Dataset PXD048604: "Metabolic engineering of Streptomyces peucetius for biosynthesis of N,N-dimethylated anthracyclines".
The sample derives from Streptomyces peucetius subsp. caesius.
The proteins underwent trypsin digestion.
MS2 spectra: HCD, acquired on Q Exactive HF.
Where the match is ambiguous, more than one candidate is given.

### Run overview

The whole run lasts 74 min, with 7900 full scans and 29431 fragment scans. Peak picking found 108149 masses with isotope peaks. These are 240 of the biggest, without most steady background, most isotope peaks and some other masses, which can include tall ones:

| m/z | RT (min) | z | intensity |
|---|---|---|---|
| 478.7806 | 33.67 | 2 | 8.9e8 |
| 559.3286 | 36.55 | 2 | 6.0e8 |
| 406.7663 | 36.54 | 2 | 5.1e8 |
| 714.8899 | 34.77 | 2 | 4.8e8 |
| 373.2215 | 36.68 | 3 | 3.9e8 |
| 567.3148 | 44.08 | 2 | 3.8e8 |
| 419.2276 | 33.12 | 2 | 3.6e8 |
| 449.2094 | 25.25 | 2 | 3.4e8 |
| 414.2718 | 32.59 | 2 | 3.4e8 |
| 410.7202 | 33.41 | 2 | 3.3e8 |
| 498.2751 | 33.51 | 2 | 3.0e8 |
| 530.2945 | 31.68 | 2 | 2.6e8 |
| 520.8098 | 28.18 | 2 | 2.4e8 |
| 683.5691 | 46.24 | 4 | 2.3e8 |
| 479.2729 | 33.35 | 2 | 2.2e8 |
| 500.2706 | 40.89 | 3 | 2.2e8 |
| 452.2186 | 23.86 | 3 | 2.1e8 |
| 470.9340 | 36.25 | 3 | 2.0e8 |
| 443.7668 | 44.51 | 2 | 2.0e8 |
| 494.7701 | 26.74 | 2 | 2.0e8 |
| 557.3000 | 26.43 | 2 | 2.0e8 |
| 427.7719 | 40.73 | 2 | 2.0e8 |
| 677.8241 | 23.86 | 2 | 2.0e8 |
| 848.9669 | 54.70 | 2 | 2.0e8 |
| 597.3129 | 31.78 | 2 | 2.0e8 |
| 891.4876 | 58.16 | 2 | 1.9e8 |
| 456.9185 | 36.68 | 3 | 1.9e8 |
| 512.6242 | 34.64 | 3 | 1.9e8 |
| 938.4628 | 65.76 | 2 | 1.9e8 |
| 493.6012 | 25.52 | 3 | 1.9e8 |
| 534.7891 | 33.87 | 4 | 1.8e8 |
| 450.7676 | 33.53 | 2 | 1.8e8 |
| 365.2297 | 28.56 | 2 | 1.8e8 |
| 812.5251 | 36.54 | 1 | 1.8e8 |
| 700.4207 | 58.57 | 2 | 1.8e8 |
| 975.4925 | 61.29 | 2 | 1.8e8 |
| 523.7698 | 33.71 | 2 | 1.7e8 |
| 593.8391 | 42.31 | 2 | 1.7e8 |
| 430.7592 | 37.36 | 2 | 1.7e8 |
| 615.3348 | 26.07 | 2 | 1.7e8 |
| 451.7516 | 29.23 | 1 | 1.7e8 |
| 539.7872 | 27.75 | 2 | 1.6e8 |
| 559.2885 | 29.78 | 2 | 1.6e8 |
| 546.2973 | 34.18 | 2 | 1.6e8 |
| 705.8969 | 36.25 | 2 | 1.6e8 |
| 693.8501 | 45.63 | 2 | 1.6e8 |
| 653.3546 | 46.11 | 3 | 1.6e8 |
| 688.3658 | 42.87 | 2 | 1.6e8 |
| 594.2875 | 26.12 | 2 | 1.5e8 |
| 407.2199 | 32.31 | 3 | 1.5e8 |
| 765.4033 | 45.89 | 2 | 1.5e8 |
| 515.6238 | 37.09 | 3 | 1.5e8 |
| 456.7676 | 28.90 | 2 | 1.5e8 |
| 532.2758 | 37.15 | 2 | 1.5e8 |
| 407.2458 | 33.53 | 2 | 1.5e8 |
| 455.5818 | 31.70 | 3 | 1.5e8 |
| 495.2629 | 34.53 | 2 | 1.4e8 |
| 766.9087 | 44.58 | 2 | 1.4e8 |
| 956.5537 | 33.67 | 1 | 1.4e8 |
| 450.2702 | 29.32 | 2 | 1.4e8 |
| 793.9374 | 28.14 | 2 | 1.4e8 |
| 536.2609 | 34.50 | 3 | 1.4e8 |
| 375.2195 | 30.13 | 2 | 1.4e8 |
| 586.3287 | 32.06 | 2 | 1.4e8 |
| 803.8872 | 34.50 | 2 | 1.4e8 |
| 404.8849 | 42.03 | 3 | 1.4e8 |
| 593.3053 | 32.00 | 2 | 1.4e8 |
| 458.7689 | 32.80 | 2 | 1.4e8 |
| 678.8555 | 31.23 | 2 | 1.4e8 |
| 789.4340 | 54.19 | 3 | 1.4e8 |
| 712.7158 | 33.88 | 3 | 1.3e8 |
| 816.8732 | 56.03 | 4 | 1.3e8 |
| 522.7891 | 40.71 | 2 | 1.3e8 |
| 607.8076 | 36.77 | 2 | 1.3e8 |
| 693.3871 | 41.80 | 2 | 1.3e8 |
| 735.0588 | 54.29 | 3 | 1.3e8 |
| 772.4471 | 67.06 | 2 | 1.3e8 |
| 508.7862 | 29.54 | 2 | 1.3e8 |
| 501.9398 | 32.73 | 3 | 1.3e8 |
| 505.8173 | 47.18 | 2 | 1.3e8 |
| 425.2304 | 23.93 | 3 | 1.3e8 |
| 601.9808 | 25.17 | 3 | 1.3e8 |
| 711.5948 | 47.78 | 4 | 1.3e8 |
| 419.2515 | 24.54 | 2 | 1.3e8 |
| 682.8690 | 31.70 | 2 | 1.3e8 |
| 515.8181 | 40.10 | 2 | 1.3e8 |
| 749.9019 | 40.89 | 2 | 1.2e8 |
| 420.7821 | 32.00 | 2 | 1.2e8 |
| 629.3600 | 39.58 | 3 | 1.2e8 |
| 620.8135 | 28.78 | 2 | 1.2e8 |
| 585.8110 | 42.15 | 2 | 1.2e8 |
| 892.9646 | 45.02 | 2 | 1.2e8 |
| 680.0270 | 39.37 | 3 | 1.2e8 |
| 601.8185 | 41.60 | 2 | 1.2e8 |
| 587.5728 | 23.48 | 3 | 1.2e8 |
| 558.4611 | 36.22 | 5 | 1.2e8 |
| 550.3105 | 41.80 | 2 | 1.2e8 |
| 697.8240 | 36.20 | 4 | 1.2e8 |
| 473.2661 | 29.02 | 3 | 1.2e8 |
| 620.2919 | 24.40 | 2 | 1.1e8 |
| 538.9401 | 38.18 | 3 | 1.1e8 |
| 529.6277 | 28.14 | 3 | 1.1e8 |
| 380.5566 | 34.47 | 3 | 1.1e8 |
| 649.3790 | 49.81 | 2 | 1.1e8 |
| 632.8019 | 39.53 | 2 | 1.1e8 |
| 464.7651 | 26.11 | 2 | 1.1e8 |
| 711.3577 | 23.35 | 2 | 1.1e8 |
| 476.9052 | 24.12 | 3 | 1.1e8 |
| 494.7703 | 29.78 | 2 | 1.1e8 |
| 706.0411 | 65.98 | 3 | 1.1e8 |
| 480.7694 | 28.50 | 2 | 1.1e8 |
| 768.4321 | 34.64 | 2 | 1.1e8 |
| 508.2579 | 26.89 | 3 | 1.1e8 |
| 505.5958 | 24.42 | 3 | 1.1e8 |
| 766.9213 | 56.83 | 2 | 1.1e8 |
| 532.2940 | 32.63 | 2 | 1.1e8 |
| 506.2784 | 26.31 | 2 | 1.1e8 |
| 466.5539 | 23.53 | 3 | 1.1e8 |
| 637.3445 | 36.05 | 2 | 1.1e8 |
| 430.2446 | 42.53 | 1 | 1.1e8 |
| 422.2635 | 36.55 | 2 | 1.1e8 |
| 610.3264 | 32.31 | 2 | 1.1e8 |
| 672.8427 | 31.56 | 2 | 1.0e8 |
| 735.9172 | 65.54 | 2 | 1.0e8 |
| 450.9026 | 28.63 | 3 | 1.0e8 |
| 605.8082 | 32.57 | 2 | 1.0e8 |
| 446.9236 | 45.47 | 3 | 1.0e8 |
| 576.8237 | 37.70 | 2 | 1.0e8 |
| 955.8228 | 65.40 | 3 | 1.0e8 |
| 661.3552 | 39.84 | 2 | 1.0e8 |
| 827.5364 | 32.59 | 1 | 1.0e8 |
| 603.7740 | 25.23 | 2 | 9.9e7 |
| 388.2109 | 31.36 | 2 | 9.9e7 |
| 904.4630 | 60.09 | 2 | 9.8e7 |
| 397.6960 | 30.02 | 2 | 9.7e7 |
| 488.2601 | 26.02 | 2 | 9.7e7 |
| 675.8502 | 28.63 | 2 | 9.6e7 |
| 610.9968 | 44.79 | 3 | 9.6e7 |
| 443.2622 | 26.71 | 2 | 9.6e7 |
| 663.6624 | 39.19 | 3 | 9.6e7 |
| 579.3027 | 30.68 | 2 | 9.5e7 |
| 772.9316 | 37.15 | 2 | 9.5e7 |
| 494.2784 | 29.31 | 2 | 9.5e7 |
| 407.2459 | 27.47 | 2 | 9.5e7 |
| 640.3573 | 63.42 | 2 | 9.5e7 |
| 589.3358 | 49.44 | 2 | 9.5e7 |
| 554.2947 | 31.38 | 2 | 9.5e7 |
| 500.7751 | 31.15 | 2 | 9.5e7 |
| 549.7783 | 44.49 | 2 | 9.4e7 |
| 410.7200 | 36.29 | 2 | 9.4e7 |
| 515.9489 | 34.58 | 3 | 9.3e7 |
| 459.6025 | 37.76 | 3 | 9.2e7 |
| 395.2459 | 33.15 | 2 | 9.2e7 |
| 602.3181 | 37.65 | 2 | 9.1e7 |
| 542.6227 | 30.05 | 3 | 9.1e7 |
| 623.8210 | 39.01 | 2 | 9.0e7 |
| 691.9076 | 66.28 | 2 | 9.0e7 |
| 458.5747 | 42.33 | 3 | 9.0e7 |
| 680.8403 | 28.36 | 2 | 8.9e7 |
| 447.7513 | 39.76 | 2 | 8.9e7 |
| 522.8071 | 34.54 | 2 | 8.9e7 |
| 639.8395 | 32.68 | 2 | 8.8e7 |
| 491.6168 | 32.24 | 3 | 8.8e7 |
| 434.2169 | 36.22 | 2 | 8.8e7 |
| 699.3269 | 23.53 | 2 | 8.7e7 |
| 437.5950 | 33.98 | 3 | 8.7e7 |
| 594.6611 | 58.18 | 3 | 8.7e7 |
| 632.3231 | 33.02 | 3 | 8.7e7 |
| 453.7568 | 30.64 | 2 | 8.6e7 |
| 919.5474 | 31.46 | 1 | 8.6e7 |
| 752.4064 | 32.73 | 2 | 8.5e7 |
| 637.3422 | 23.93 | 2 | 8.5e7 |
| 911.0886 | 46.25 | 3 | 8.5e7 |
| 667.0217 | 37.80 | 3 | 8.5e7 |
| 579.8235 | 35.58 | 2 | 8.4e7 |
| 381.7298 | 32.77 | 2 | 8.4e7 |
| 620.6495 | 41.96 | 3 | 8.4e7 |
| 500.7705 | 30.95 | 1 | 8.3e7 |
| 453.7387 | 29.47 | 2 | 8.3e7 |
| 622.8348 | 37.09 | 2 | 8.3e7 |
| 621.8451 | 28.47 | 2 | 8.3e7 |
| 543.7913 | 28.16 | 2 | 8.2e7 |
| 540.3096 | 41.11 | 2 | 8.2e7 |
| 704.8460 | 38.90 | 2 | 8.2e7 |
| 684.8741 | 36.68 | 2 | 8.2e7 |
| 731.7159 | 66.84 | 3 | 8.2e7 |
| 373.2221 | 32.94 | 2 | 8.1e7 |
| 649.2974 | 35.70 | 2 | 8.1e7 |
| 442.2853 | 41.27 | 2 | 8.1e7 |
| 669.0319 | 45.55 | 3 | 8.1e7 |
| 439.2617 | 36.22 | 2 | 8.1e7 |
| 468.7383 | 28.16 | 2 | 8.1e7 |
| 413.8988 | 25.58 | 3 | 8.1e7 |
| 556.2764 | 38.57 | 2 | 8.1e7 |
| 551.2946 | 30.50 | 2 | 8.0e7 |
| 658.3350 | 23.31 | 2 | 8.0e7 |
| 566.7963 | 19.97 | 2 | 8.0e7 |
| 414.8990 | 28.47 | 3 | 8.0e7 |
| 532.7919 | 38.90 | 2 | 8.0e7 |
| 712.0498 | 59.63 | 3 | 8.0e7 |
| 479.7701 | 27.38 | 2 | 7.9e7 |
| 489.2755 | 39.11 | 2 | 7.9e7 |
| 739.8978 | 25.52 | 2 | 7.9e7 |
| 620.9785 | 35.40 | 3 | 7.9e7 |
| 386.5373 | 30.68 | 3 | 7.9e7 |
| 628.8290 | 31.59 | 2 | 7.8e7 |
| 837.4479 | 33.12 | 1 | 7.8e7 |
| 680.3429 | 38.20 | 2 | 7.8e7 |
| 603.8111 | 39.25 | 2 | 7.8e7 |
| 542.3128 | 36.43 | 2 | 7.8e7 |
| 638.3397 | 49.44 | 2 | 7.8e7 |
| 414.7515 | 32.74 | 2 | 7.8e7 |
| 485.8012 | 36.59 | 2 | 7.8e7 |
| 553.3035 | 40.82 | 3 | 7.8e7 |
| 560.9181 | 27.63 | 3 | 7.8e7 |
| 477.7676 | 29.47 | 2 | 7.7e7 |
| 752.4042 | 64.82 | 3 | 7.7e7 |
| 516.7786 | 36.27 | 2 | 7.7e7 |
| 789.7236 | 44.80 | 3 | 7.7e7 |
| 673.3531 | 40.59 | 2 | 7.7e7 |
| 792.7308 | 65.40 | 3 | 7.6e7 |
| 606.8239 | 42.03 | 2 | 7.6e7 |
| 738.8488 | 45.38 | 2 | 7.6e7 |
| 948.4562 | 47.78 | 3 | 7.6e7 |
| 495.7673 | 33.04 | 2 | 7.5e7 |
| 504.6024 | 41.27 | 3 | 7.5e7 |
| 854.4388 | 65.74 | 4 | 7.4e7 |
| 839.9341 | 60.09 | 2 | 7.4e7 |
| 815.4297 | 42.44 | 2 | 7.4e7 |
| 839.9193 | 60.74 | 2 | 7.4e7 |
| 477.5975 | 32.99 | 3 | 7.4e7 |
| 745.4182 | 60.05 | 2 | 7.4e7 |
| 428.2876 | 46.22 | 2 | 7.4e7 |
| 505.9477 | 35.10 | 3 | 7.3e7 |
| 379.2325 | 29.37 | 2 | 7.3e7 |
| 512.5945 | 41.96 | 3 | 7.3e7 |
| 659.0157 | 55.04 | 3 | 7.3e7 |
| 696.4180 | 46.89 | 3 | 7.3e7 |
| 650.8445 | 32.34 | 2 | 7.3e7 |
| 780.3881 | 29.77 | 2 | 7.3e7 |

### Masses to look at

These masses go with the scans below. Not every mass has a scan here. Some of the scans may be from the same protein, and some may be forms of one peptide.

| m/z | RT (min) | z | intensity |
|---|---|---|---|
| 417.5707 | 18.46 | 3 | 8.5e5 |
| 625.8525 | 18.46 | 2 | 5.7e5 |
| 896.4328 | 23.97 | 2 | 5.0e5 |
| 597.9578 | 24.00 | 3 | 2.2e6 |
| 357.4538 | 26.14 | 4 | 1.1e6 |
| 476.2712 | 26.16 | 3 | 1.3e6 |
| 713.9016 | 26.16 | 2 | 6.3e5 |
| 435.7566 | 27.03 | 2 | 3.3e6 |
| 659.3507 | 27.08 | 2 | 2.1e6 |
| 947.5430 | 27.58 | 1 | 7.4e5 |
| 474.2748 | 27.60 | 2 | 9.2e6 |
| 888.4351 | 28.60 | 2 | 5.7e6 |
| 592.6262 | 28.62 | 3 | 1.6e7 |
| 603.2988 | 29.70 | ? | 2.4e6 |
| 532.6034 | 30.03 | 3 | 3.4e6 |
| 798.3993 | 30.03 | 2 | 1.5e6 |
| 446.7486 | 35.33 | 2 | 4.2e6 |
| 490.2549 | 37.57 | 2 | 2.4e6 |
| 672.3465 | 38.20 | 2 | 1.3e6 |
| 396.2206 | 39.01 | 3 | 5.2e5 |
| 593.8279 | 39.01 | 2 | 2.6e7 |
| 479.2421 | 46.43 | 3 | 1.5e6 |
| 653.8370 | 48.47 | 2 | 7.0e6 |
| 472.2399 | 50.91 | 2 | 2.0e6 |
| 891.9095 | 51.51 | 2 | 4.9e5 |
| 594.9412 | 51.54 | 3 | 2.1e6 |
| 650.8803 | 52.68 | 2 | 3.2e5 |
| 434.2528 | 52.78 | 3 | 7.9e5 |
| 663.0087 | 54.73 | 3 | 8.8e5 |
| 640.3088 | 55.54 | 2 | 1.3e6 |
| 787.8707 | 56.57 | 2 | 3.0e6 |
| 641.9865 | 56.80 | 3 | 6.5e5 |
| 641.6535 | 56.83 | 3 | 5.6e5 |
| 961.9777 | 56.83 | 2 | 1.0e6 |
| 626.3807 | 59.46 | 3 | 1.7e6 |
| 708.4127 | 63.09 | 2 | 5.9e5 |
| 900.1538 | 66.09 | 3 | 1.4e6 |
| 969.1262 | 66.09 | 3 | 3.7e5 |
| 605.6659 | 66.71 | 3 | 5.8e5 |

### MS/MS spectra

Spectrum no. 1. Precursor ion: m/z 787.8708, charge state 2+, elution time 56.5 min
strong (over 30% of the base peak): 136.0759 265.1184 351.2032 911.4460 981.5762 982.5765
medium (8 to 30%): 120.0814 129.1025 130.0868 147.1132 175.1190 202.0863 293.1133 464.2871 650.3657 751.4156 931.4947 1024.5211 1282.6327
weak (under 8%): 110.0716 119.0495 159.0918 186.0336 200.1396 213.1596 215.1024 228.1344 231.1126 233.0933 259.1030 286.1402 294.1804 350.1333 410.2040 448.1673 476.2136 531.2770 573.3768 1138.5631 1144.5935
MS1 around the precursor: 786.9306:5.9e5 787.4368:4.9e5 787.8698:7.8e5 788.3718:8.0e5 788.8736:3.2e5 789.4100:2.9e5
Ions assigned: 147.1132 [y1], 294.1804 [y2], 351.2032 [y3], 464.2871 [y4], 650.3657 [y5], 751.4156 [y6], 911.4460 [y7], 1024.5211 [y8], 1138.5631 [y9], 1282.6327 [y11], 293.1133 [b2], 350.1333 [b3], 129.1025 [y1-H2O], 130.0868 [y1-NH3], 265.1184 [a2], 200.1396 [NI-CO internal], 228.1344 [NI internal], 259.1030 [GSN internal], 448.1673 [C[+57.0215]TW internal], 120.0814 [immonium F], 136.0759 [immonium Y], 159.0918 [immonium W]
Best match: YEGSNIC[+57.0215]TWIGFK [0.99]

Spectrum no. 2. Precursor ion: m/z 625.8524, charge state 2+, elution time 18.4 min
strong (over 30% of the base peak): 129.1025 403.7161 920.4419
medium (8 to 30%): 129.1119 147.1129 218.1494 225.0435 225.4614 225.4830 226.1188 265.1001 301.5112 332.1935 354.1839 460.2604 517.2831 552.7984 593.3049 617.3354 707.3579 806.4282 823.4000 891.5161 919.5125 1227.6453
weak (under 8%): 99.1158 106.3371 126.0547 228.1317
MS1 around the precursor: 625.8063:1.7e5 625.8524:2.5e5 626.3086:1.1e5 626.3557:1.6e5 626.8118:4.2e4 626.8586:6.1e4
Ions assigned: 147.1129 [y1], 218.1494 [y2], 332.1935 [y3], 707.3579 [b6], 354.1839 [b6++], 806.4282 [b7], 403.7161 [b7++], 919.5125 [b8], 460.2604 [b8++], 517.2831 [b9++], 552.7984 [b10++], 129.1025 [y1-H2O], 129.1119 [a1], 891.5161 [a8], 617.3354 [precursor-NH3++]
Best match: RGVQHEVLNAK [0.99]

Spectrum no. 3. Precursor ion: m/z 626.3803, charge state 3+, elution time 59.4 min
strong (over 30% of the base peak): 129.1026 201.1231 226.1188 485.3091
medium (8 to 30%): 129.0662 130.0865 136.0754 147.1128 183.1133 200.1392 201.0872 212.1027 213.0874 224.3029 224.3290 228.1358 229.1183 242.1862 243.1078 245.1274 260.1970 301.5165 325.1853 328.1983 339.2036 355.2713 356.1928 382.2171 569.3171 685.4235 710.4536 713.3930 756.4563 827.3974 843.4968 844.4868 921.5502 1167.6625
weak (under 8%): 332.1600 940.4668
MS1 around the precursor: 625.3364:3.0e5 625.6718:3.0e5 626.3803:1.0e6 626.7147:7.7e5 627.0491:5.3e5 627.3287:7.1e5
Ions assigned: 147.1128 [y1], 260.1970 [y2], 485.3091 [y4], 685.4235 [y6], 756.4563 [y7], 843.4968 [y8], 1167.6625 [y11], 129.0662 [b2], 243.1078 [b3], 356.1928 [b4], 710.4536 [b7], 921.5502 [b9], 129.1026 [y1-H2O], 130.0865 [y1-NH3], 242.1862 [y2-H2O], 328.1983 [a4], 183.1133 [IS-H2O internal], 200.1392 [NI-CO internal], 201.1231 [IS internal], 212.1027 [PN internal], 226.1188 [PQ internal], 228.1358 [NI internal], 325.1853 [LPN internal], 339.2036 [IPQ internal], 355.2713 [IIK internal]
Best match: GANIIKLPNISASIPQLK [0.99]

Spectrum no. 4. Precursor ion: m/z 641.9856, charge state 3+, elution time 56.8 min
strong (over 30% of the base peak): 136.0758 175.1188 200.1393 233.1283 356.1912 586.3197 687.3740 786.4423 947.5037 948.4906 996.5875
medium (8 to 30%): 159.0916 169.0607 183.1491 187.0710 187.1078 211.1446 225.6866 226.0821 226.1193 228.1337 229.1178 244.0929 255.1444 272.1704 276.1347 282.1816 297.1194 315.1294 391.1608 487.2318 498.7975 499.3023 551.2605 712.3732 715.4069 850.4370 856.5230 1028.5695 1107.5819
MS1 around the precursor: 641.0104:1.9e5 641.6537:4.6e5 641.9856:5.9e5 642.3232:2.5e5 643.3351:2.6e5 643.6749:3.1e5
Ions assigned: 175.1188 [y1], 272.1704 [y2], 499.3023 [y4], 586.3197 [y5], 687.3740 [y6], 850.4370 [y7], 947.5037 [y8], 228.1337 [b2], 356.1912 [b3], 487.2318 [b4], 255.1444 [y2-NH3], 200.1393 [a2], 244.0929 [QD internal], 276.1347 [FQ internal], 391.1608 [FQD internal], 136.0758 [immonium Y]
Best match: NIQMVFQDPYTSLNPR at M+1 [0.90]; NIQMVFQ[+0.9840]DPYTSLNPR [0.05]
The 1 Da shift has two readings: isotope or deamidation.

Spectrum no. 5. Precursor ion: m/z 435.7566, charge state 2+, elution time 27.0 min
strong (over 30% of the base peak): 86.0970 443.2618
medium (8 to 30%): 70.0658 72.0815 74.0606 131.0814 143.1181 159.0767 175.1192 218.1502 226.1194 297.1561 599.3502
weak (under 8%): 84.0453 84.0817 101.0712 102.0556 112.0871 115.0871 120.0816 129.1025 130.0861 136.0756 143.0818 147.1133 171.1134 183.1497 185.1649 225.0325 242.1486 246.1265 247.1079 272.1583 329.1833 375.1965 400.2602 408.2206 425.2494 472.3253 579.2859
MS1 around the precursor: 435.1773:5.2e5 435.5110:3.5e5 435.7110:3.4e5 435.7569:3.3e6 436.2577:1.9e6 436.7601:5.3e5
Ions assigned: 147.1133 [y1], 218.1502 [y2], 443.2618 [y4], 599.3502 [y6], 159.0767 [b2], 272.1583 [b3], 329.1833 [b4], 129.1025 [y1-H2O], 130.0861 [y1-NH3], 425.2494 [y4-H2O], 74.0606 [a1], 131.0814 [a2], 143.1181 [GL-CO internal], 171.1134 [GL internal], 226.1194 [PQ internal], 297.1561 [PQA internal], 70.0658 [immonium P], 72.0815 [immonium V], 84.0453 [immonium Q-NH3], 84.0817 [immonium K-NH3], 86.0970 [immonium L/I], 101.0712 [immonium Q]
Best match: TGLGVPQAK [0.99]

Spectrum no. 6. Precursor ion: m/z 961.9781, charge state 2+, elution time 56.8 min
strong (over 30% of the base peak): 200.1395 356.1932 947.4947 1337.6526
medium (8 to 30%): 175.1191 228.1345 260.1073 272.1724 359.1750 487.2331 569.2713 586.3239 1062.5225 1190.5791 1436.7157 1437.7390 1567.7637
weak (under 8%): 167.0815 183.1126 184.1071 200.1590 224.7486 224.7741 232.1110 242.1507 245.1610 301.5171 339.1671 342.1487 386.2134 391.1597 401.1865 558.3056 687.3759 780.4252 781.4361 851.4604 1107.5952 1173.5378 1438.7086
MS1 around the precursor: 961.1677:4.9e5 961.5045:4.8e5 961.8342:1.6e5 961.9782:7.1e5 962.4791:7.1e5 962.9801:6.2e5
Ions assigned: 175.1191 [y1], 272.1724 [y2], 386.2134 [y3], 687.3759 [y6], 947.4947 [y8], 1062.5225 [y9], 1190.5791 [y10], 1337.6526 [y11], 1436.7157 [y12], 1567.7637 [y13], 228.1345 [b2], 356.1932 [b3], 487.2331 [b4], 339.1671 [b3-NH3], 569.2713 [b5-NH3], 200.1395 [a2], 232.1110 [QM-CO internal], 242.1507 [IQ internal], 260.1073 [QM internal], 359.1750 [QMV internal], 391.1597 [FQD internal]
Best match: NIQMVFQDPYTSLNPR [0.99]

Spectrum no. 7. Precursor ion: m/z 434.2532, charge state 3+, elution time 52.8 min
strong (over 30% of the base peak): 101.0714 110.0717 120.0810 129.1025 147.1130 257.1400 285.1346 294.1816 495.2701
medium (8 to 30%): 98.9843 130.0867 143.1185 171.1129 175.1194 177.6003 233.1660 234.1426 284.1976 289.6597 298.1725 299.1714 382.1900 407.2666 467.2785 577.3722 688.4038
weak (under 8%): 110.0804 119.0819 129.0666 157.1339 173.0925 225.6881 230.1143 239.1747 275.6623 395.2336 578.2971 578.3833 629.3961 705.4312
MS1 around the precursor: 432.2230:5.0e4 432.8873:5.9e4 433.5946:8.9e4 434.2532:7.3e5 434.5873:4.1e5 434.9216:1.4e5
Ions assigned: 147.1130 [y1], 294.1816 [y2], 407.2666 [y3], 577.3722 [y5], 705.4312 [y6], 285.1346 [b2], 382.1900 [b3], 495.2701 [b4], 129.1025 [y1-H2O], 130.0867 [y1-NH3], 688.4038 [y6-NH3], 395.2336 [y7-NH3++], 289.6597 [b5-H2O++], 257.1400 [a2], 467.2785 [a4], 143.1185 [GI-CO internal], 171.1129 [GI internal], 230.1143 [TQ internal], 284.1976 [GIL internal], 299.1714 [QGI internal], 101.0714 [immonium Q], 110.0717 [immonium H], 120.0810 [immonium F]
Best match: HFPLTQGILFK [0.99]

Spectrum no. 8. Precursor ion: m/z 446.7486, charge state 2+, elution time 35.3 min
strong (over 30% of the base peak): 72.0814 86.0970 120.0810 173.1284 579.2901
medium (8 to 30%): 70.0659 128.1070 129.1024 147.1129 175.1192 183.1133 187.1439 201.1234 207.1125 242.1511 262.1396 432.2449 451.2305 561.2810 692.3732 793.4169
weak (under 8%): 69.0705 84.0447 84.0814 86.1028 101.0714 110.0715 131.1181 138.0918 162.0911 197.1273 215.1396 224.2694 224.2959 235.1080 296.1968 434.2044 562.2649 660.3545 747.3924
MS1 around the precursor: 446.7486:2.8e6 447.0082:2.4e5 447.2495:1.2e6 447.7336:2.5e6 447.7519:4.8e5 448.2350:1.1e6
Ions assigned: 175.1192 [y1], 451.2305 [y3], 579.2901 [y4], 692.3732 [y5], 793.4169 [y6], 201.1234 [b2], 434.2044 [y3-NH3], 561.2810 [y4-H2O], 562.2649 [y4-NH3], 183.1133 [b2-H2O], 296.1968 [b3-H2O], 173.1284 [a2], 187.1439 [TI-CO internal], 197.1273 [TI-H2O internal], 215.1396 [TI internal], 242.1511 [IQ internal], 72.0814 [immonium V], 84.0447 [immonium E-H2O], 86.0970 [immonium L/I], 101.0714 [immonium Q], 120.0810 [immonium F]
Best match: VTIQFER [0.99]

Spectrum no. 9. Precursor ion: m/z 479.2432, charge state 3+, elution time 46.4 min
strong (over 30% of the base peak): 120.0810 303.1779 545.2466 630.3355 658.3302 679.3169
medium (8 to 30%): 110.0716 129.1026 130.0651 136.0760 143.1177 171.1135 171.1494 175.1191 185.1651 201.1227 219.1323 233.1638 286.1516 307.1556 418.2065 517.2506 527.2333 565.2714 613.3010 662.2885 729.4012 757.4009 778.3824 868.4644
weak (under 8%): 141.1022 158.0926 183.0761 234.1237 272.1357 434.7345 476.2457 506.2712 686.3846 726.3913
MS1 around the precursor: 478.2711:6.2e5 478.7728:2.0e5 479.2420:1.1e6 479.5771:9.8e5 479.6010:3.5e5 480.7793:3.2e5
Ions assigned: 175.1191 [y1], 303.1779 [y2], 418.2065 [y3], 565.2714 [y4], 679.3169 [y5], 778.3824 [y6], 272.1357 [b2], 545.2466 [b4], 658.3302 [b5], 757.4009 [b6], 158.0926 [y1-NH3], 286.1516 [y2-NH3], 662.2885 [y5-NH3], 527.2333 [b4-H2O], 517.2506 [a4], 630.3355 [a5], 729.4012 [a6], 201.1227 [SL internal], 120.0810 [immonium F]
Best match: RDWSLVNFDQR [0.99]

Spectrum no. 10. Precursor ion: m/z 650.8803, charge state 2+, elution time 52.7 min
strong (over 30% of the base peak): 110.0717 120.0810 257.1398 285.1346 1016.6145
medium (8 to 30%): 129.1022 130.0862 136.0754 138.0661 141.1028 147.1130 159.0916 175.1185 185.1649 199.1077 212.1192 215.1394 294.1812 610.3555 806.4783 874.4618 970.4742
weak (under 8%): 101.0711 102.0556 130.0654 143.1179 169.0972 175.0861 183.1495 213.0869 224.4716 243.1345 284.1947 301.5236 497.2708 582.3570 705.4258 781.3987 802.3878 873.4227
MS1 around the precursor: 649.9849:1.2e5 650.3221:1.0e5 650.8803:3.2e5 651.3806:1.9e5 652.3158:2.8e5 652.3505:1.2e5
Same neutral mass as scan 7, at another charge and at about the same time. Recurring here: scan 7's b2, y1, y2 and y6.
Ions assigned: 147.1130 [y1], 294.1812 [y2], 705.4258 [y6], 806.4783 [y7], 1016.6145 [y9], 285.1346 [b2], 781.3987 [b7], 129.1022 [y1-H2O], 130.0862 [y1-NH3], 257.1398 [a2], 215.1394 [LT internal], 284.1947 [GIL internal], 497.2708 [PLTQG internal], 610.3555 [PLTQGI internal], 101.0711 [immonium Q], 110.0717 [immonium H], 120.0810 [immonium F]
Best match: HFPLTQGILFK [0.90]

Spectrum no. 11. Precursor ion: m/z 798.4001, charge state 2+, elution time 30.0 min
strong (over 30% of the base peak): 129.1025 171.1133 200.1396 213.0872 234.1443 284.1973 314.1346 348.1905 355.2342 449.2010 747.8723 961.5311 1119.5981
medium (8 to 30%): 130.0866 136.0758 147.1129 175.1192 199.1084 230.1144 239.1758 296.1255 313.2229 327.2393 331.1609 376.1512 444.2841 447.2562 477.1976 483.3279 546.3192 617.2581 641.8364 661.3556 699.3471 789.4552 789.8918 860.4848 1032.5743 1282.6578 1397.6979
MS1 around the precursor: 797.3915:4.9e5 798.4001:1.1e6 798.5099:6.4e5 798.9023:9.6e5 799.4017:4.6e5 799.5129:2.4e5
Ions assigned: 147.1129 [y1], 234.1443 [y2], 348.1905 [y3], 447.2562 [y4], 546.3192 [y5], 661.3556 [y6], 789.4552 [y7], 860.4848 [y8], 961.5311 [y9], 1032.5743 [y10], 1119.5981 [y11], 1282.6578 [y12], 641.8364 [y12++], 1397.6979 [y13], 699.3471 [y13++], 747.8723 [y14++], 199.1084 [b2], 314.1346 [b3], 477.1976 [b4], 129.1025 [y1-H2O], 130.0866 [y1-NH3], 331.1609 [y3-NH3], 296.1255 [b3-H2O], 617.2581 [b6-H2O], 171.1133 [a2], 449.2010 [a4], 789.8918 [precursor-NH3++], 200.1396 [AK internal], 213.0872 [PD internal], 376.1512 [PDY internal], 136.0758 [immonium Y]
Best match: TPDYSATAKDVVNSK [0.99]

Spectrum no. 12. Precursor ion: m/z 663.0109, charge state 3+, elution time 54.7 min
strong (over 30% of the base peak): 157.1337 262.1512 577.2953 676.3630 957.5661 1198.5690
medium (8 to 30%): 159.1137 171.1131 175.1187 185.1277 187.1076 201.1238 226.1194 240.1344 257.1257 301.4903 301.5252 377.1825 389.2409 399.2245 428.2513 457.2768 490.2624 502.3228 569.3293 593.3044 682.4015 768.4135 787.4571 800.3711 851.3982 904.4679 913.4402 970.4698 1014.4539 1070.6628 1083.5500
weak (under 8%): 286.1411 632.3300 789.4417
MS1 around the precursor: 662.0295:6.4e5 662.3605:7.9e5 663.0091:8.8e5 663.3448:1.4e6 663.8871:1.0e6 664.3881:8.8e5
Ions assigned: 175.1187 [y1], 262.1512 [y2], 377.1825 [y3], 490.2624 [y4], 577.2953 [y5], 676.3630 [y6], 789.4417 [y7], 904.4679 [y8], 185.1277 [b2], 800.3711 [b7], 913.4402 [b8], 970.4698 [b9], 1083.5500 [b10], 1198.5690 [b11], 157.1337 [a2], 159.1137 [VS-CO internal], 171.1131 [GL internal], 187.1076 [VS internal], 201.1238 [SI internal], 286.1411 [GLD internal], 399.2245 [LGLD internal]
Best match: ALYEEHGLGLDIVSIDSR [0.99]

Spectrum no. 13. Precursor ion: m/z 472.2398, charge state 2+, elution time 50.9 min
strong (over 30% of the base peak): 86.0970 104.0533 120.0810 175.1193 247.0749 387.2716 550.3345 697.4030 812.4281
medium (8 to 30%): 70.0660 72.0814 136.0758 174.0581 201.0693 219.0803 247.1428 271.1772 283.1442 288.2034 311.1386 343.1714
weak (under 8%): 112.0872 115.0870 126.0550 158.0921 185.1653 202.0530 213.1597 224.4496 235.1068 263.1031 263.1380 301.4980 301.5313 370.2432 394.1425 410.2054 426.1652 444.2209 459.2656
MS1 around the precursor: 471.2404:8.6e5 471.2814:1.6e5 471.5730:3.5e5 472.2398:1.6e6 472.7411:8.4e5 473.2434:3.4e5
Ions assigned: 175.1193 [y1], 288.2034 [y2], 387.2716 [y3], 550.3345 [y4], 697.4030 [y5], 812.4281 [y6], 247.0749 [b2], 394.1425 [b3], 158.0921 [y1-NH3], 271.1772 [y2-NH3], 370.2432 [y3-NH3], 219.0803 [a2], 185.1653 [VL-CO internal], 213.1597 [VL internal], 235.1068 [DF-CO internal], 263.1031 [DF internal], 263.1380 [YV internal], 283.1442 [FY-CO internal], 311.1386 [FY internal], 410.2054 [FYV internal], 426.1652 [DFY internal], 72.0814 [immonium V], 86.0970 [immonium L/I], 104.0533 [immonium M], 112.0872 [immonium R-NH3], 120.0810 [immonium F], 136.0758 [immonium Y]
Best match: MDFYVLR [0.99]

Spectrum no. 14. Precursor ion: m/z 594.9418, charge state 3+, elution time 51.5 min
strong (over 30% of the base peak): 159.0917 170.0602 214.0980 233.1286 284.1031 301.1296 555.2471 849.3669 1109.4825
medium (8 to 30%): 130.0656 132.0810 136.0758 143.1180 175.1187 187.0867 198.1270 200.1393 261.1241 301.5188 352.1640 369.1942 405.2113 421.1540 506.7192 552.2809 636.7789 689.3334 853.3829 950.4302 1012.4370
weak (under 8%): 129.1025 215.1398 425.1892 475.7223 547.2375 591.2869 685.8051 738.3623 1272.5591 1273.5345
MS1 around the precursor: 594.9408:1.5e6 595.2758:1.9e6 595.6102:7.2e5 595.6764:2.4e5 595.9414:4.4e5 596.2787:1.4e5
Ions assigned: 175.1187 [y1], 405.2113 [y3], 552.2809 [y4], 689.3334 [y5], 849.3669 [y6], 425.1892 [y6++], 1012.4370 [y7], 506.7192 [y7++], 1109.4825 [y8], 555.2471 [y8++], 1272.5591 [y9], 636.7789 [y9++], 301.1296 [b2], 284.1031 [b2-NH3], 233.1286 [PY-CO internal], 261.1241 [PY internal], 421.1540 [PYC[+57.0215] internal], 136.0758 [immonium Y], 159.0917 [immonium W]
Best match: WNIPYPYC[+57.0215]HFTER [0.99]

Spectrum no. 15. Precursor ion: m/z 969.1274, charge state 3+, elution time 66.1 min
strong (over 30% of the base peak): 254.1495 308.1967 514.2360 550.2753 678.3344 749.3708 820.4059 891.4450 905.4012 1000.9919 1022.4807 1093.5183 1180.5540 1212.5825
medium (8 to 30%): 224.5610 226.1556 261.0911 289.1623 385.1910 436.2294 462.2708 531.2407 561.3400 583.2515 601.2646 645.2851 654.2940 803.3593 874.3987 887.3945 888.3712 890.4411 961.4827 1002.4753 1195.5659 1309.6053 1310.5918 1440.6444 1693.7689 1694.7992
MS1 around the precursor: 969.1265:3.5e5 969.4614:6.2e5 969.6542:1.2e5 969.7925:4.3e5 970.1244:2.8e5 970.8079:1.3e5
Ions assigned: 289.1623 [y2], 436.2294 [y3], 550.2753 [y4], 678.3344 [y5], 749.3708 [y6], 820.4059 [y7], 891.4450 [y8], 1022.4807 [y9], 1093.5183 [y10], 1180.5540 [y11], 1309.6053 [y12], 1440.6444 [y13], 1693.7689 [y16], 1000.9919 [y19++], 531.2407 [b5], 645.2851 [b6], 905.4012 [b8], 1212.5825 [b11], 887.3945 [b8-H2O], 888.3712 [b8-NH3], 1195.5659 [b11-NH3], 254.1495 [PGV internal], 261.0911 [ME internal], 308.1967 [PPL internal], 385.1910 [PGVM internal], 462.2708 [PPLPG internal], 514.2360 [PGVME internal], 561.3400 [PPLPGV internal], 601.2646 [PGVMES internal]
Best match: LSSNENPYPPLPGVMESAMAAAQNFNR [0.99]

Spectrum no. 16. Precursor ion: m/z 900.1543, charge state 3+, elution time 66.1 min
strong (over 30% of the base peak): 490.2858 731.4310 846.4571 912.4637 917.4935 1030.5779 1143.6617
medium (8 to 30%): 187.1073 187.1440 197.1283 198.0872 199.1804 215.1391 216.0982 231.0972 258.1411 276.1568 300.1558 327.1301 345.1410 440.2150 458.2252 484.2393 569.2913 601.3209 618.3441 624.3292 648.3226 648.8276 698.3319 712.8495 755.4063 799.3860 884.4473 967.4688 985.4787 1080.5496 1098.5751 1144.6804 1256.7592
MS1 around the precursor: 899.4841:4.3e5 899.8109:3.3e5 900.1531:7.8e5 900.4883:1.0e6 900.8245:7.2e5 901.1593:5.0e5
Ions assigned: 276.1568 [y2], 490.2858 [y4], 618.3441 [y5], 731.4310 [y6], 846.4571 [y7], 917.4935 [y8], 1030.5779 [y9], 1143.6617 [y10], 1256.7592 [y11], 187.1073 [b2], 755.4063 [b7], 884.4473 [b8], 985.4787 [b9], 1098.5751 [b10], 258.1411 [y2-H2O], 601.3209 [y5-NH3], 967.4688 [b9-H2O], 484.2393 [b9-H2O++], 1080.5496 [b10-H2O], 648.3226 [b12-H2O++], 648.8276 [b12-NH3++], 712.8495 [b13-H2O++], 187.1440 [TI-CO internal], 197.1283 [TI-H2O internal], 198.0872 [NT-H2O internal], 215.1391 [TI internal], 216.0982 [NT internal], 231.0972 [ET internal], 300.1558 [LAD internal], 327.1301 [NTE-H2O internal], 345.1410 [NTE internal], 458.2252 [ETIN internal], 569.2913 [PKDDI internal], 698.3319 [PKDDIE internal]
Best match: VSPKDDIETINTELILADLQTIEK [0.99]

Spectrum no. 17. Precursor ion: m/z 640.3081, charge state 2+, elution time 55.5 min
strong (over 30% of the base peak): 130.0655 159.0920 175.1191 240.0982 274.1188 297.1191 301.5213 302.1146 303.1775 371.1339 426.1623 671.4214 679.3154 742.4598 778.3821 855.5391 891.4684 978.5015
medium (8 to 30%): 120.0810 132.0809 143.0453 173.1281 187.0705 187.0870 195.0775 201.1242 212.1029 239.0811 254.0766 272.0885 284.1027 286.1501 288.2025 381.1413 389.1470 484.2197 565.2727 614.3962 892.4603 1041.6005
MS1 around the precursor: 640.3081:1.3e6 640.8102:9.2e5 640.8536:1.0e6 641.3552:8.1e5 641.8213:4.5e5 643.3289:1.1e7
Relative to scan 9, this peptide measures about 156.11 Da lighter. Recurring here: scan 9's y1, y2, y4, y5 and y6. Shifted by that mass: scan 9's b4 to 389.1470 (b3 here).
Ions assigned: 175.1191 [y1], 303.1775 [y2], 565.2727 [y4], 679.3154 [y5], 778.3821 [y6], 891.4684 [y7], 978.5015 [y8], 302.1146 [b2], 389.1470 [b3], 286.1501 [y2-NH3], 284.1027 [b2-H2O], 371.1339 [b3-H2O], 484.2197 [b4-H2O], 274.1188 [a2], 173.1281 [SL-CO internal], 201.1242 [SL internal], 120.0810 [immonium F], 159.0920 [immonium W]
Best match: DWSLVNFDQR [0.99]

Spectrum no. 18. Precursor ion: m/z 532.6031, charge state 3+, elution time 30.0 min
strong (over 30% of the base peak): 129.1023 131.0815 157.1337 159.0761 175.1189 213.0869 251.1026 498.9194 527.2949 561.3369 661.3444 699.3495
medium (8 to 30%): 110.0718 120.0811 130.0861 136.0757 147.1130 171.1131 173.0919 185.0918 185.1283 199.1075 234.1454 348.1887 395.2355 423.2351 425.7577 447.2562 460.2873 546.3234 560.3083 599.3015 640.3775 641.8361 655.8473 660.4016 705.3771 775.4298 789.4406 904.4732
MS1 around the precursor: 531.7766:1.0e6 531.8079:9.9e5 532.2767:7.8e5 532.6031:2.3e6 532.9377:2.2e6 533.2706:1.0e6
The same neutral mass as scan 11, in a different charge state and at about the same time. Recurring here: that scan's y2, y3, y4, y5, y6, y7, y12++ and y13++.
Ions assigned: 147.1130 [y1], 234.1454 [y2], 348.1887 [y3], 447.2562 [y4], 546.3234 [y5], 661.3444 [y6], 789.4406 [y7], 560.3083 [y11++], 641.8361 [y12++], 699.3495 [y13++], 498.9194 [y14+++], 199.1075 [b2], 129.1023 [y1-H2O], 130.0861 [y1-NH3], 171.1131 [a2], 136.0757 [immonium Y]
Best match: TPDYSATAKDVVNSK [0.99]
Looks chimeric with: SAEDVTALTR, 2+, precursor 531.78. Ions: 159.0761 [b2], 175.1189 [y1], 460.2873 [y4], 561.3369 [y5], 660.4016 [y6], 775.4298 [y7], 904.4732 [y8]

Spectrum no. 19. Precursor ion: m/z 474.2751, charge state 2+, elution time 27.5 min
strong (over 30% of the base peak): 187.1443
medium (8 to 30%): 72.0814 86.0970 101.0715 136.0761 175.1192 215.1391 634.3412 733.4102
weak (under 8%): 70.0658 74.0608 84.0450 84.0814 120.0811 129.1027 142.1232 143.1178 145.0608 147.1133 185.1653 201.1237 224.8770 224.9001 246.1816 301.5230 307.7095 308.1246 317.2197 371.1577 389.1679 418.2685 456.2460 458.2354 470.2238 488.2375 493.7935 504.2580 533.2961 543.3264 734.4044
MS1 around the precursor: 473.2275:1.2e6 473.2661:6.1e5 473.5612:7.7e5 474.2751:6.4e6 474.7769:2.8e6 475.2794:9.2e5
Ions assigned: 147.1133 [y1], 246.1816 [y2], 317.2197 [y3], 418.2685 [y4], 533.2961 [y5], 634.3412 [y6], 733.4102 [y7], 215.1391 [b2], 129.1027 [y1-H2O], 201.1237 [y4-NH3++], 74.0608 [a1], 187.1443 [a2], 389.1679 [TDTA internal], 72.0814 [immonium V], 84.0814 [immonium K-NH3], 86.0970 [immonium L/I]
Best match: TLVTDTAVK [0.99]

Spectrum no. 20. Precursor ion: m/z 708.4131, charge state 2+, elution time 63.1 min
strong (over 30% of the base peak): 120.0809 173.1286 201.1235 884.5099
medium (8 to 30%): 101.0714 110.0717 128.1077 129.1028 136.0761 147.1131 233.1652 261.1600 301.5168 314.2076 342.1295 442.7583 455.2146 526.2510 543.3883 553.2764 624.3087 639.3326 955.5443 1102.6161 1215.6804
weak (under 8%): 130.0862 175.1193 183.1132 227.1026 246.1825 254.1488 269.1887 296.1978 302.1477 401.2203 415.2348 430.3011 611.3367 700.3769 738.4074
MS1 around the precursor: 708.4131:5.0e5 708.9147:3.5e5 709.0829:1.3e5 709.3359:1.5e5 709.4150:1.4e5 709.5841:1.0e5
Ions assigned: 147.1131 [y1], 246.1825 [y2], 430.3011 [y4], 543.3883 [y5], 884.5099 [y8], 442.7583 [y8++], 955.5443 [y9], 1102.6161 [y10], 201.1235 [b2], 314.2076 [b3], 129.1028 [y1-H2O], 130.0862 [y1-NH3], 183.1132 [b2-H2O], 296.1978 [b3-H2O], 173.1286 [a2], 227.1026 [PE internal], 233.1652 [LF-CO internal], 261.1600 [LF internal], 342.1295 [PED internal], 455.2146 [PEDL internal], 526.2510 [PEDLA internal], 639.3326 [PEDLAL internal], 120.0809 [immonium F]
Best match: TVLFAPEDLALVK [0.99]

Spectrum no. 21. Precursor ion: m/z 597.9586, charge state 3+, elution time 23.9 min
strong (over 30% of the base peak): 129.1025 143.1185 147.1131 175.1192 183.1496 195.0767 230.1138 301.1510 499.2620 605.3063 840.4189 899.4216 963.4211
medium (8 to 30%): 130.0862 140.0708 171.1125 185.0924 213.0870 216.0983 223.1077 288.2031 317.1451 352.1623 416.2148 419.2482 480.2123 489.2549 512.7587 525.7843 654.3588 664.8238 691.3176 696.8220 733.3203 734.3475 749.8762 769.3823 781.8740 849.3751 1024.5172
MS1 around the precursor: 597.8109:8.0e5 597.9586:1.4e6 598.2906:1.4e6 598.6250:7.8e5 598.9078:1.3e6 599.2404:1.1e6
Ions assigned: 147.1131 [y1], 480.2123 [y4], 963.4211 [y8], 696.8220 [y12++], 781.8740 [y14++], 230.1138 [b2], 301.1510 [b3], 129.1025 [y1-H2O], 130.0862 [y1-NH3], 416.2148 [y4-CH4SO], 899.4216 [y8-CH4SO], 664.8238 [y12-CH4SO++], 749.8762 [y14-CH4SO++], 213.0870 [b2-NH3], 317.1451 [TSQ internal]
Best match: TQAVTSQIPDRDM[+15.9949]GEK [0.90]

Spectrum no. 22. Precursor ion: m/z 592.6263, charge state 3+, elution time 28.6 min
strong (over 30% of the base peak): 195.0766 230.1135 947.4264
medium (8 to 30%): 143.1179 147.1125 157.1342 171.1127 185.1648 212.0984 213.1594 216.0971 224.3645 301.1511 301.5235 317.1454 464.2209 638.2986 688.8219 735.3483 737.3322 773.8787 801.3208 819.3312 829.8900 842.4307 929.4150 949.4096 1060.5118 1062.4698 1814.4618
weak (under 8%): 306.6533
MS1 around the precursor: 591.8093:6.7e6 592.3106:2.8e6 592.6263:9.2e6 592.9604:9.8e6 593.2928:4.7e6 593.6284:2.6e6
Relative to scan 21, this peptide measures about 16.00 Da lighter. The peaks in common include that scan's b2, b3 and y1. Shifted by that mass, divided by the ion's charge: scan 21's y4 to 464.2209, y8 to 947.4264, y12++ to 688.8219, y14++ to 773.8787.
Ions assigned: 147.1125 [y1], 464.2209 [y4], 735.3483 [y6], 947.4264 [y8], 1060.5118 [y9], 638.2986 [y11++], 688.8219 [y12++], 773.8787 [y14++], 230.1135 [b2], 301.1511 [b3], 929.4150 [y8-H2O], 143.1179 [AV-CO internal], 171.1127 [AV internal], 216.0971 [SQ internal], 317.1454 [TSQ internal]
Best match: TQAVTSQIPDRDMGEK [0.99]

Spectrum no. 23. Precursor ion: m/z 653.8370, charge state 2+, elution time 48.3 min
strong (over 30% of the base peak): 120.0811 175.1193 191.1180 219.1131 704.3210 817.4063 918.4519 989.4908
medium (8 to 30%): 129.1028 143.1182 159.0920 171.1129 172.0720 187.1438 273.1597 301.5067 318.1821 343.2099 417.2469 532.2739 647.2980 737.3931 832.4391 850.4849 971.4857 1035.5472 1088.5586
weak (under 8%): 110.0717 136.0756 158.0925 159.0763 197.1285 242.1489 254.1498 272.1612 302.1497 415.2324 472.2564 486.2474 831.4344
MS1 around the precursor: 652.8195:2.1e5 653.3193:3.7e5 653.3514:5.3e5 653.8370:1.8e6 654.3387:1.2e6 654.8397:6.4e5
Ions assigned: 175.1193 [y1], 417.2469 [y3], 532.2739 [y4], 647.2980 [y5], 704.3210 [y6], 817.4063 [y7], 918.4519 [y8], 989.4908 [y9], 1088.5586 [y10], 219.1131 [b2], 318.1821 [b3], 158.0925 [y1-NH3], 971.4857 [y9-H2O], 486.2474 [y9-H2O++], 472.2564 [b5-H2O], 191.1180 [a2], 143.1182 [AV-CO internal], 171.1129 [AV internal], 242.1489 [AVA internal], 254.1498 [VAT-H2O internal], 272.1612 [VAT internal], 120.0811 [immonium F]
Best match: FAVATLGDDLER [0.99]

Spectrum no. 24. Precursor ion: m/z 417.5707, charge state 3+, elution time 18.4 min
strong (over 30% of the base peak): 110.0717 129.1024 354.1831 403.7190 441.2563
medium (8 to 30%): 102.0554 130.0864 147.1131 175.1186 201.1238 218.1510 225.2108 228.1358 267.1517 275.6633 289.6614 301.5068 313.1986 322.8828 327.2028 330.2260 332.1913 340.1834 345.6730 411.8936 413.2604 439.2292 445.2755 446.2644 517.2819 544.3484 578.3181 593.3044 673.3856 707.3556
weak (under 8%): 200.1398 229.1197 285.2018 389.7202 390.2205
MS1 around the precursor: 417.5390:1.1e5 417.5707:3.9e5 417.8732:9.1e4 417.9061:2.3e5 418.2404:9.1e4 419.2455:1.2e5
Same neutral mass as scan 2, in a different charge state and at about the same time. Recurring here: that scan's b6, b6++, b7++, b9++, y1, y2 and y3.
Ions assigned: 147.1131 [y1], 218.1510 [y2], 332.1913 [y3], 445.2755 [y4], 544.3484 [y5], 673.3856 [y6], 313.1986 [b3], 441.2563 [b4], 578.3181 [b5], 289.6614 [b5++], 707.3556 [b6], 354.1831 [b6++], 403.7190 [b7++], 517.2819 [b9++], 129.1024 [y1-H2O], 130.0864 [y1-NH3], 200.1398 [y2-H2O], 201.1238 [y2-NH3], 345.6730 [b6-NH3++], 285.2018 [a3], 413.2604 [a4], 411.8936 [precursor-NH3+++], 228.1358 [VQ internal], 229.1197 [EV internal], 327.2028 [VLN internal], 102.0554 [immonium E], 110.0717 [immonium H]
Best match: RGVQHEVLNAK [0.99]

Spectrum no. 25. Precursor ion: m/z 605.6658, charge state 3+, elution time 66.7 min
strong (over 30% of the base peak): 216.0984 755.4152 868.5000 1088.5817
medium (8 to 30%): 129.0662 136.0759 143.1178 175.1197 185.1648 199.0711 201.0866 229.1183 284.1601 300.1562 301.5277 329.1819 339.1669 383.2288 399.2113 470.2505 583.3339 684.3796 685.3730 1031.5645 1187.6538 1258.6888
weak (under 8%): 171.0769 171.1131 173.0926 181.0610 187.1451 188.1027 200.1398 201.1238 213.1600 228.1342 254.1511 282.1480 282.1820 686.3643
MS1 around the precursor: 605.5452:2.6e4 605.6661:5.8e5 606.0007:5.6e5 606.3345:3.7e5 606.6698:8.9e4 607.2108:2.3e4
Ions assigned: 175.1197 [y1], 399.2113 [y3], 470.2505 [y4], 583.3339 [y5], 684.3796 [y6], 755.4152 [y7], 868.5000 [y8], 1031.5645 [y9], 1088.5817 [y10], 1187.6538 [y11], 1258.6888 [y12], 216.0984 [b2], 329.1819 [b3], 685.3730 [y13-H2O++], 199.0711 [b2-NH3], 188.1027 [a2], 143.1178 [AV-CO internal], 171.1131 [AV internal], 173.0926 [AT internal], 185.1648 [LV-CO internal], 200.1398 [NL-CO internal], 201.0866 [EA internal], 201.1238 [VE-CO internal], 213.1600 [LV internal], 228.1342 [NL internal], 229.1183 [VE internal], 300.1562 [VEA internal], 136.0759 [immonium Y]
Best match: TNLVEAVGYLATLASHR [0.99]

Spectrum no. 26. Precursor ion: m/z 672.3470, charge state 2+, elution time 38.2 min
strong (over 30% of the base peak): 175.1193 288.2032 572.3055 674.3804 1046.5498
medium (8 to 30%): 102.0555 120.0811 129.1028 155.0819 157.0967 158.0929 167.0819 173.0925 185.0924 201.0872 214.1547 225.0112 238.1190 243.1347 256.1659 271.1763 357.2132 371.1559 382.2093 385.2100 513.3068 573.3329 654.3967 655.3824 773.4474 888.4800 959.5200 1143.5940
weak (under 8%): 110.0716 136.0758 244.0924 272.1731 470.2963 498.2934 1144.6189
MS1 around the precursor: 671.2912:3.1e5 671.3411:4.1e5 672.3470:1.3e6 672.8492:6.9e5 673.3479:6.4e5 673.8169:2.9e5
Ions assigned: 175.1193 [y1], 573.3329 [y5], 674.3804 [y6], 773.4474 [y7], 888.4800 [y8], 959.5200 [y9], 1046.5498 [y10], 1143.5940 [y11], 572.3055 [y11++], 201.0872 [b2], 158.0929 [y1-NH3], 173.0925 [a2], 157.0967 [PS-CO internal], 167.0819 [PS-H2O internal], 185.0924 [PS internal], 371.1559 [PSAD internal], 102.0555 [immonium E]
Best match: AEPSADVTGLVER [0.99]

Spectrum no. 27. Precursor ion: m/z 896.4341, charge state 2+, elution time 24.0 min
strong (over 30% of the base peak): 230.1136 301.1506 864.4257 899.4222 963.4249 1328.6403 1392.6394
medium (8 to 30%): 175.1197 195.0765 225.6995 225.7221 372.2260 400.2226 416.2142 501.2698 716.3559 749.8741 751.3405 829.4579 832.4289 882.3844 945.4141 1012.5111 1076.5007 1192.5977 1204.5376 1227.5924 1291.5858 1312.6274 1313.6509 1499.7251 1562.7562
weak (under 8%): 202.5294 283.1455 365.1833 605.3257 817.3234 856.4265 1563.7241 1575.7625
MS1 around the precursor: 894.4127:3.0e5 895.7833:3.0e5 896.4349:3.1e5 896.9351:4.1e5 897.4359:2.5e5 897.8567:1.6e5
The same neutral mass as scan 21, at another charge and at about the same time. Shared peaks include that scan's b2, b3 and y8.
Ions assigned: 751.3405 [y6], 963.4249 [y8], 1076.5007 [y9], 1291.5858 [y11], 1392.6394 [y12], 1562.7562 [y14], 230.1136 [b2], 301.1506 [b3], 400.2226 [b4], 501.2698 [b5], 716.3559 [b7], 829.4579 [b8], 1312.6274 [b12], 416.2142 [y4-CH4SO], 899.4222 [y8-CH4SO], 945.4141 [y8-H2O], 1012.5111 [y9-CH4SO], 1227.5924 [y11-CH4SO], 1328.6403 [y12-CH4SO], 283.1455 [b3-H2O], 372.2260 [a4], 864.4257 [precursor-CH4SO++]
Best match: TQAVTSQIPDRDM[+15.9949]GEK [0.99]

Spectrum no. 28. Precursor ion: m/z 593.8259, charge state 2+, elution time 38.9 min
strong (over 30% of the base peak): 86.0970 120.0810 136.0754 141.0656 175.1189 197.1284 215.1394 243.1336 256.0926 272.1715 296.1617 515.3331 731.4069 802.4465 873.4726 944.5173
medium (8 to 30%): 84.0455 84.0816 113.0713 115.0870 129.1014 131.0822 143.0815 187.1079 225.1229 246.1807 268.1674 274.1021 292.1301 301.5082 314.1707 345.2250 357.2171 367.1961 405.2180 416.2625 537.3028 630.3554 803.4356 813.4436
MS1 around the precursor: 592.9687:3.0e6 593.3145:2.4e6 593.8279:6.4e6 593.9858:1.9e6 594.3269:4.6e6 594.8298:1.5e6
Ions assigned: 175.1189 [y1], 345.2250 [y3], 416.2625 [y4], 515.3331 [y5], 630.3554 [y6], 731.4069 [y7], 802.4465 [y8], 873.4726 [y9], 944.5173 [y10], 243.1336 [b2], 314.1707 [b3], 225.1229 [b2-H2O], 296.1617 [b3-H2O], 367.1961 [b4-H2O], 215.1394 [a2], 115.0870 [AA-CO internal], 143.0815 [AA internal], 84.0455 [immonium E-H2O], 86.0970 [immonium L/I]
Best match: ELAAATDVAGLR [0.99]

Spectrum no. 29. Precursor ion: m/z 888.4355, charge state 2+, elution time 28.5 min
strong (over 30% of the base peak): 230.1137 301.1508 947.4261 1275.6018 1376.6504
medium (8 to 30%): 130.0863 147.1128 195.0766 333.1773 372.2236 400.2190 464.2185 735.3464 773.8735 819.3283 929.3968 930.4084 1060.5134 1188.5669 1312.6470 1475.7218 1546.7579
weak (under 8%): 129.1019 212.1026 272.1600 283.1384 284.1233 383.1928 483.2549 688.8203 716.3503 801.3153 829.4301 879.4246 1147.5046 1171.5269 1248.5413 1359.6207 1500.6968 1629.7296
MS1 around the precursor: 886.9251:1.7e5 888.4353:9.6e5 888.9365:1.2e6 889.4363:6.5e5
The same neutral mass as scan 22, at another charge and at about the same time. Recurring here: that scan's b3, y1, y4, y6, y8, y9, y12++ and y14++.
Ions assigned: 147.1128 [y1], 333.1773 [y3], 464.2185 [y4], 735.3464 [y6], 947.4261 [y8], 1060.5134 [y9], 1188.5669 [y10], 1275.6018 [y11], 1376.6504 [y12], 688.8203 [y12++], 1475.7218 [y13], 1546.7579 [y14], 773.8735 [y14++], 230.1137 [b2], 301.1508 [b3], 400.2190 [b4], 716.3503 [b7], 1312.6470 [b12], 1500.6968 [b14], 129.1019 [y1-H2O], 130.0863 [y1-NH3], 930.4084 [y8-NH3], 1171.5269 [y10-NH3], 1359.6207 [y12-NH3], 212.1026 [b2-H2O], 283.1384 [b3-H2O], 284.1233 [b3-NH3], 383.1928 [b4-NH3], 483.2549 [b5-H2O], 372.2236 [a4], 879.4246 [precursor-H2O++], 272.1600 [AVT internal]
Best match: TQAVTSQIPDRDMGEK [0.99]

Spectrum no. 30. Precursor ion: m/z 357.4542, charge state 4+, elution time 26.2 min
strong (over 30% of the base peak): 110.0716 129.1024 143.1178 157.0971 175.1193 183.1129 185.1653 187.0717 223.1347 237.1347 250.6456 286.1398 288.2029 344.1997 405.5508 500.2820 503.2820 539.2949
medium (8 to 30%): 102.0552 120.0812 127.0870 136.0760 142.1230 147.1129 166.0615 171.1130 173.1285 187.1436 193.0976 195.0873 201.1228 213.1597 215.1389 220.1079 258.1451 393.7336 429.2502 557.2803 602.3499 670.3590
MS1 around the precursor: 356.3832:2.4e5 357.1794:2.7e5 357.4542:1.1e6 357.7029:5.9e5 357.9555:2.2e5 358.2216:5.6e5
Ions assigned: 175.1193 [y1], 223.1347 [y3++], 344.1997 [y5++], 393.7336 [y6++], 429.2502 [y7++], 539.2949 [y9++], 405.5508 [y10+++], 213.1597 [b2], 557.2803 [y4-NH3], 670.3590 [y5-NH3], 185.1653 [a2], 143.1178 [AV-CO internal], 171.1130 [AV internal], 195.0873 [HG internal], 237.1347 [VH internal], 102.0552 [immonium E], 110.0716 [immonium H], 136.0760 [immonium Y]
Best match: IVHGYAVIENRR [0.99]

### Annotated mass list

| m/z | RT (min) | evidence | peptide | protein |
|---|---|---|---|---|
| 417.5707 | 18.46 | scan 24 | RGVQHEVLNAK | - |
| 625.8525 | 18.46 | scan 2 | RGVQHEVLNAK | - |
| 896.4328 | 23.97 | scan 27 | TQAVTSQIPDRDM[+15.9949]GEK | - |
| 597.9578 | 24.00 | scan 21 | TQAVTSQIPDRDM[+15.9949]GEK | - |
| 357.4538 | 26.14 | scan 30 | IVHGYAVIENRR | Thioesterase family protein (A0ABY6ICU6) |
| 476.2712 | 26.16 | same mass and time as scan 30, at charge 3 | IVHGYAVIENRR | Thioesterase family protein (A0ABY6ICU6) |
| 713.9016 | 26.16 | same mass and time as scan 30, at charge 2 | IVHGYAVIENRR | Thioesterase family protein (A0ABY6ICU6) |
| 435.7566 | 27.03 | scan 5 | TGLGVPQAK | - |
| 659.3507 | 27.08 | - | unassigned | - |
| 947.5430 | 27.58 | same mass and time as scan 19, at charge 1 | TLVTDTAVK | Thioesterase family protein (A0ABY6ICU6) |
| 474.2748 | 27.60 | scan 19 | TLVTDTAVK | Thioesterase family protein (A0ABY6ICU6) |
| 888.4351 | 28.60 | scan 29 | TQAVTSQIPDRDMGEK | - |
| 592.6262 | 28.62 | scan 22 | TQAVTSQIPDRDMGEK | - |
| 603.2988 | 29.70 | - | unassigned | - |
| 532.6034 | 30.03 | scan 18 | TPDYSATAKDVVNSK | - |
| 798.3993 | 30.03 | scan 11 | TPDYSATAKDVVNSK | - |
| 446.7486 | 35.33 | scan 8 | VTIQFER | Thioesterase family protein (A0ABY6ICU6) |
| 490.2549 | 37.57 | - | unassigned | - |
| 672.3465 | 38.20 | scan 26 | AEPSADVTGLVER | - |
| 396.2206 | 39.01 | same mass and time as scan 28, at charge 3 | ELAAATDVAGLR | - |
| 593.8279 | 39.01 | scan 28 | ELAAATDVAGLR | - |
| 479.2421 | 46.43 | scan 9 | RDWSLVNFDQR | Thioesterase family protein (A0ABY6ICU6) |
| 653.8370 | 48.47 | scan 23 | FAVATLGDDLER | Thioesterase family protein (A0ABY6ICU6) |
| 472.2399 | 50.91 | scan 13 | MDFYVLR | Thioesterase family protein (A0ABY6ICU6) |
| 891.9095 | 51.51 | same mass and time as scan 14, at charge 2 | WNIPYPYC[+57.0215]HFTER | Thioesterase family protein (A0ABY6ICU6) |
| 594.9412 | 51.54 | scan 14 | WNIPYPYC[+57.0215]HFTER | Thioesterase family protein (A0ABY6ICU6) |
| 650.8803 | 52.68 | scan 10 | HFPLTQGILFK | Dipeptide ABC transporter ATP-binding protein (A0ABY6IE24) |
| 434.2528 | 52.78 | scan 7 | HFPLTQGILFK | Dipeptide ABC transporter ATP-binding protein (A0ABY6IE24) |
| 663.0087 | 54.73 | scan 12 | ALYEEHGLGLDIVSIDSR | Thioesterase family protein (A0ABY6ICU6) |
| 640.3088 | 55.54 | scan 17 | DWSLVNFDQR | Thioesterase family protein (A0ABY6ICU6) |
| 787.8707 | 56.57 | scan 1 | YEGSNIC[+57.0215]TWIGFK | Thioesterase family protein (A0ABY6ICU6) |
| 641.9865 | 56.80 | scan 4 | NIQMVFQDPYTSLNPR at M+1 | Dipeptide ABC transporter ATP-binding protein (A0ABY6IE24) |
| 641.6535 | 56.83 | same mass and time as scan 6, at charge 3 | NIQMVFQDPYTSLNPR | Dipeptide ABC transporter ATP-binding protein (A0ABY6IE24) |
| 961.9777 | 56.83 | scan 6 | NIQMVFQDPYTSLNPR | Dipeptide ABC transporter ATP-binding protein (A0ABY6IE24) |
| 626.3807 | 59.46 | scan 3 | GANIIKLPNISASIPQLK | - |
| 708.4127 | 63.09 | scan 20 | TVLFAPEDLALVK | recF |
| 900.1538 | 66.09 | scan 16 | VSPKDDIETINTELILADLQTIEK | ychF |
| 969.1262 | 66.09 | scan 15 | LSSNENPYPPLPGVMESAMAAAQNFNR | - |
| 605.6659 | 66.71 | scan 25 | TNLVEAVGYLATLASHR | recF |

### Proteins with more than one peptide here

- Scans 1, 8, 9, 12, 13, 14, 17, 19, 23 and 30: 10 peptides of Thioesterase family protein (OGH68_27430, A0ABY6ICU6). These scans cover residues 2-10, 25-37, 60-77, 107-113, 148-159, 186-198, 272-278 and 290-311 of its 323 residues.
- Scans 4, 6, 7 and 10: 2 peptides of Dipeptide ABC transporter ATP-binding protein (OGH68_23890, A0ABY6IE24). These scans cover residues 54-64 and 135-150 of its 382 residues.
- Scans 20 and 25: 2 peptides of DNA replication and repair protein RecF (recF, A0ABY6I8W6). These scans cover residues 37-53 and 114-126 of its 375 residues.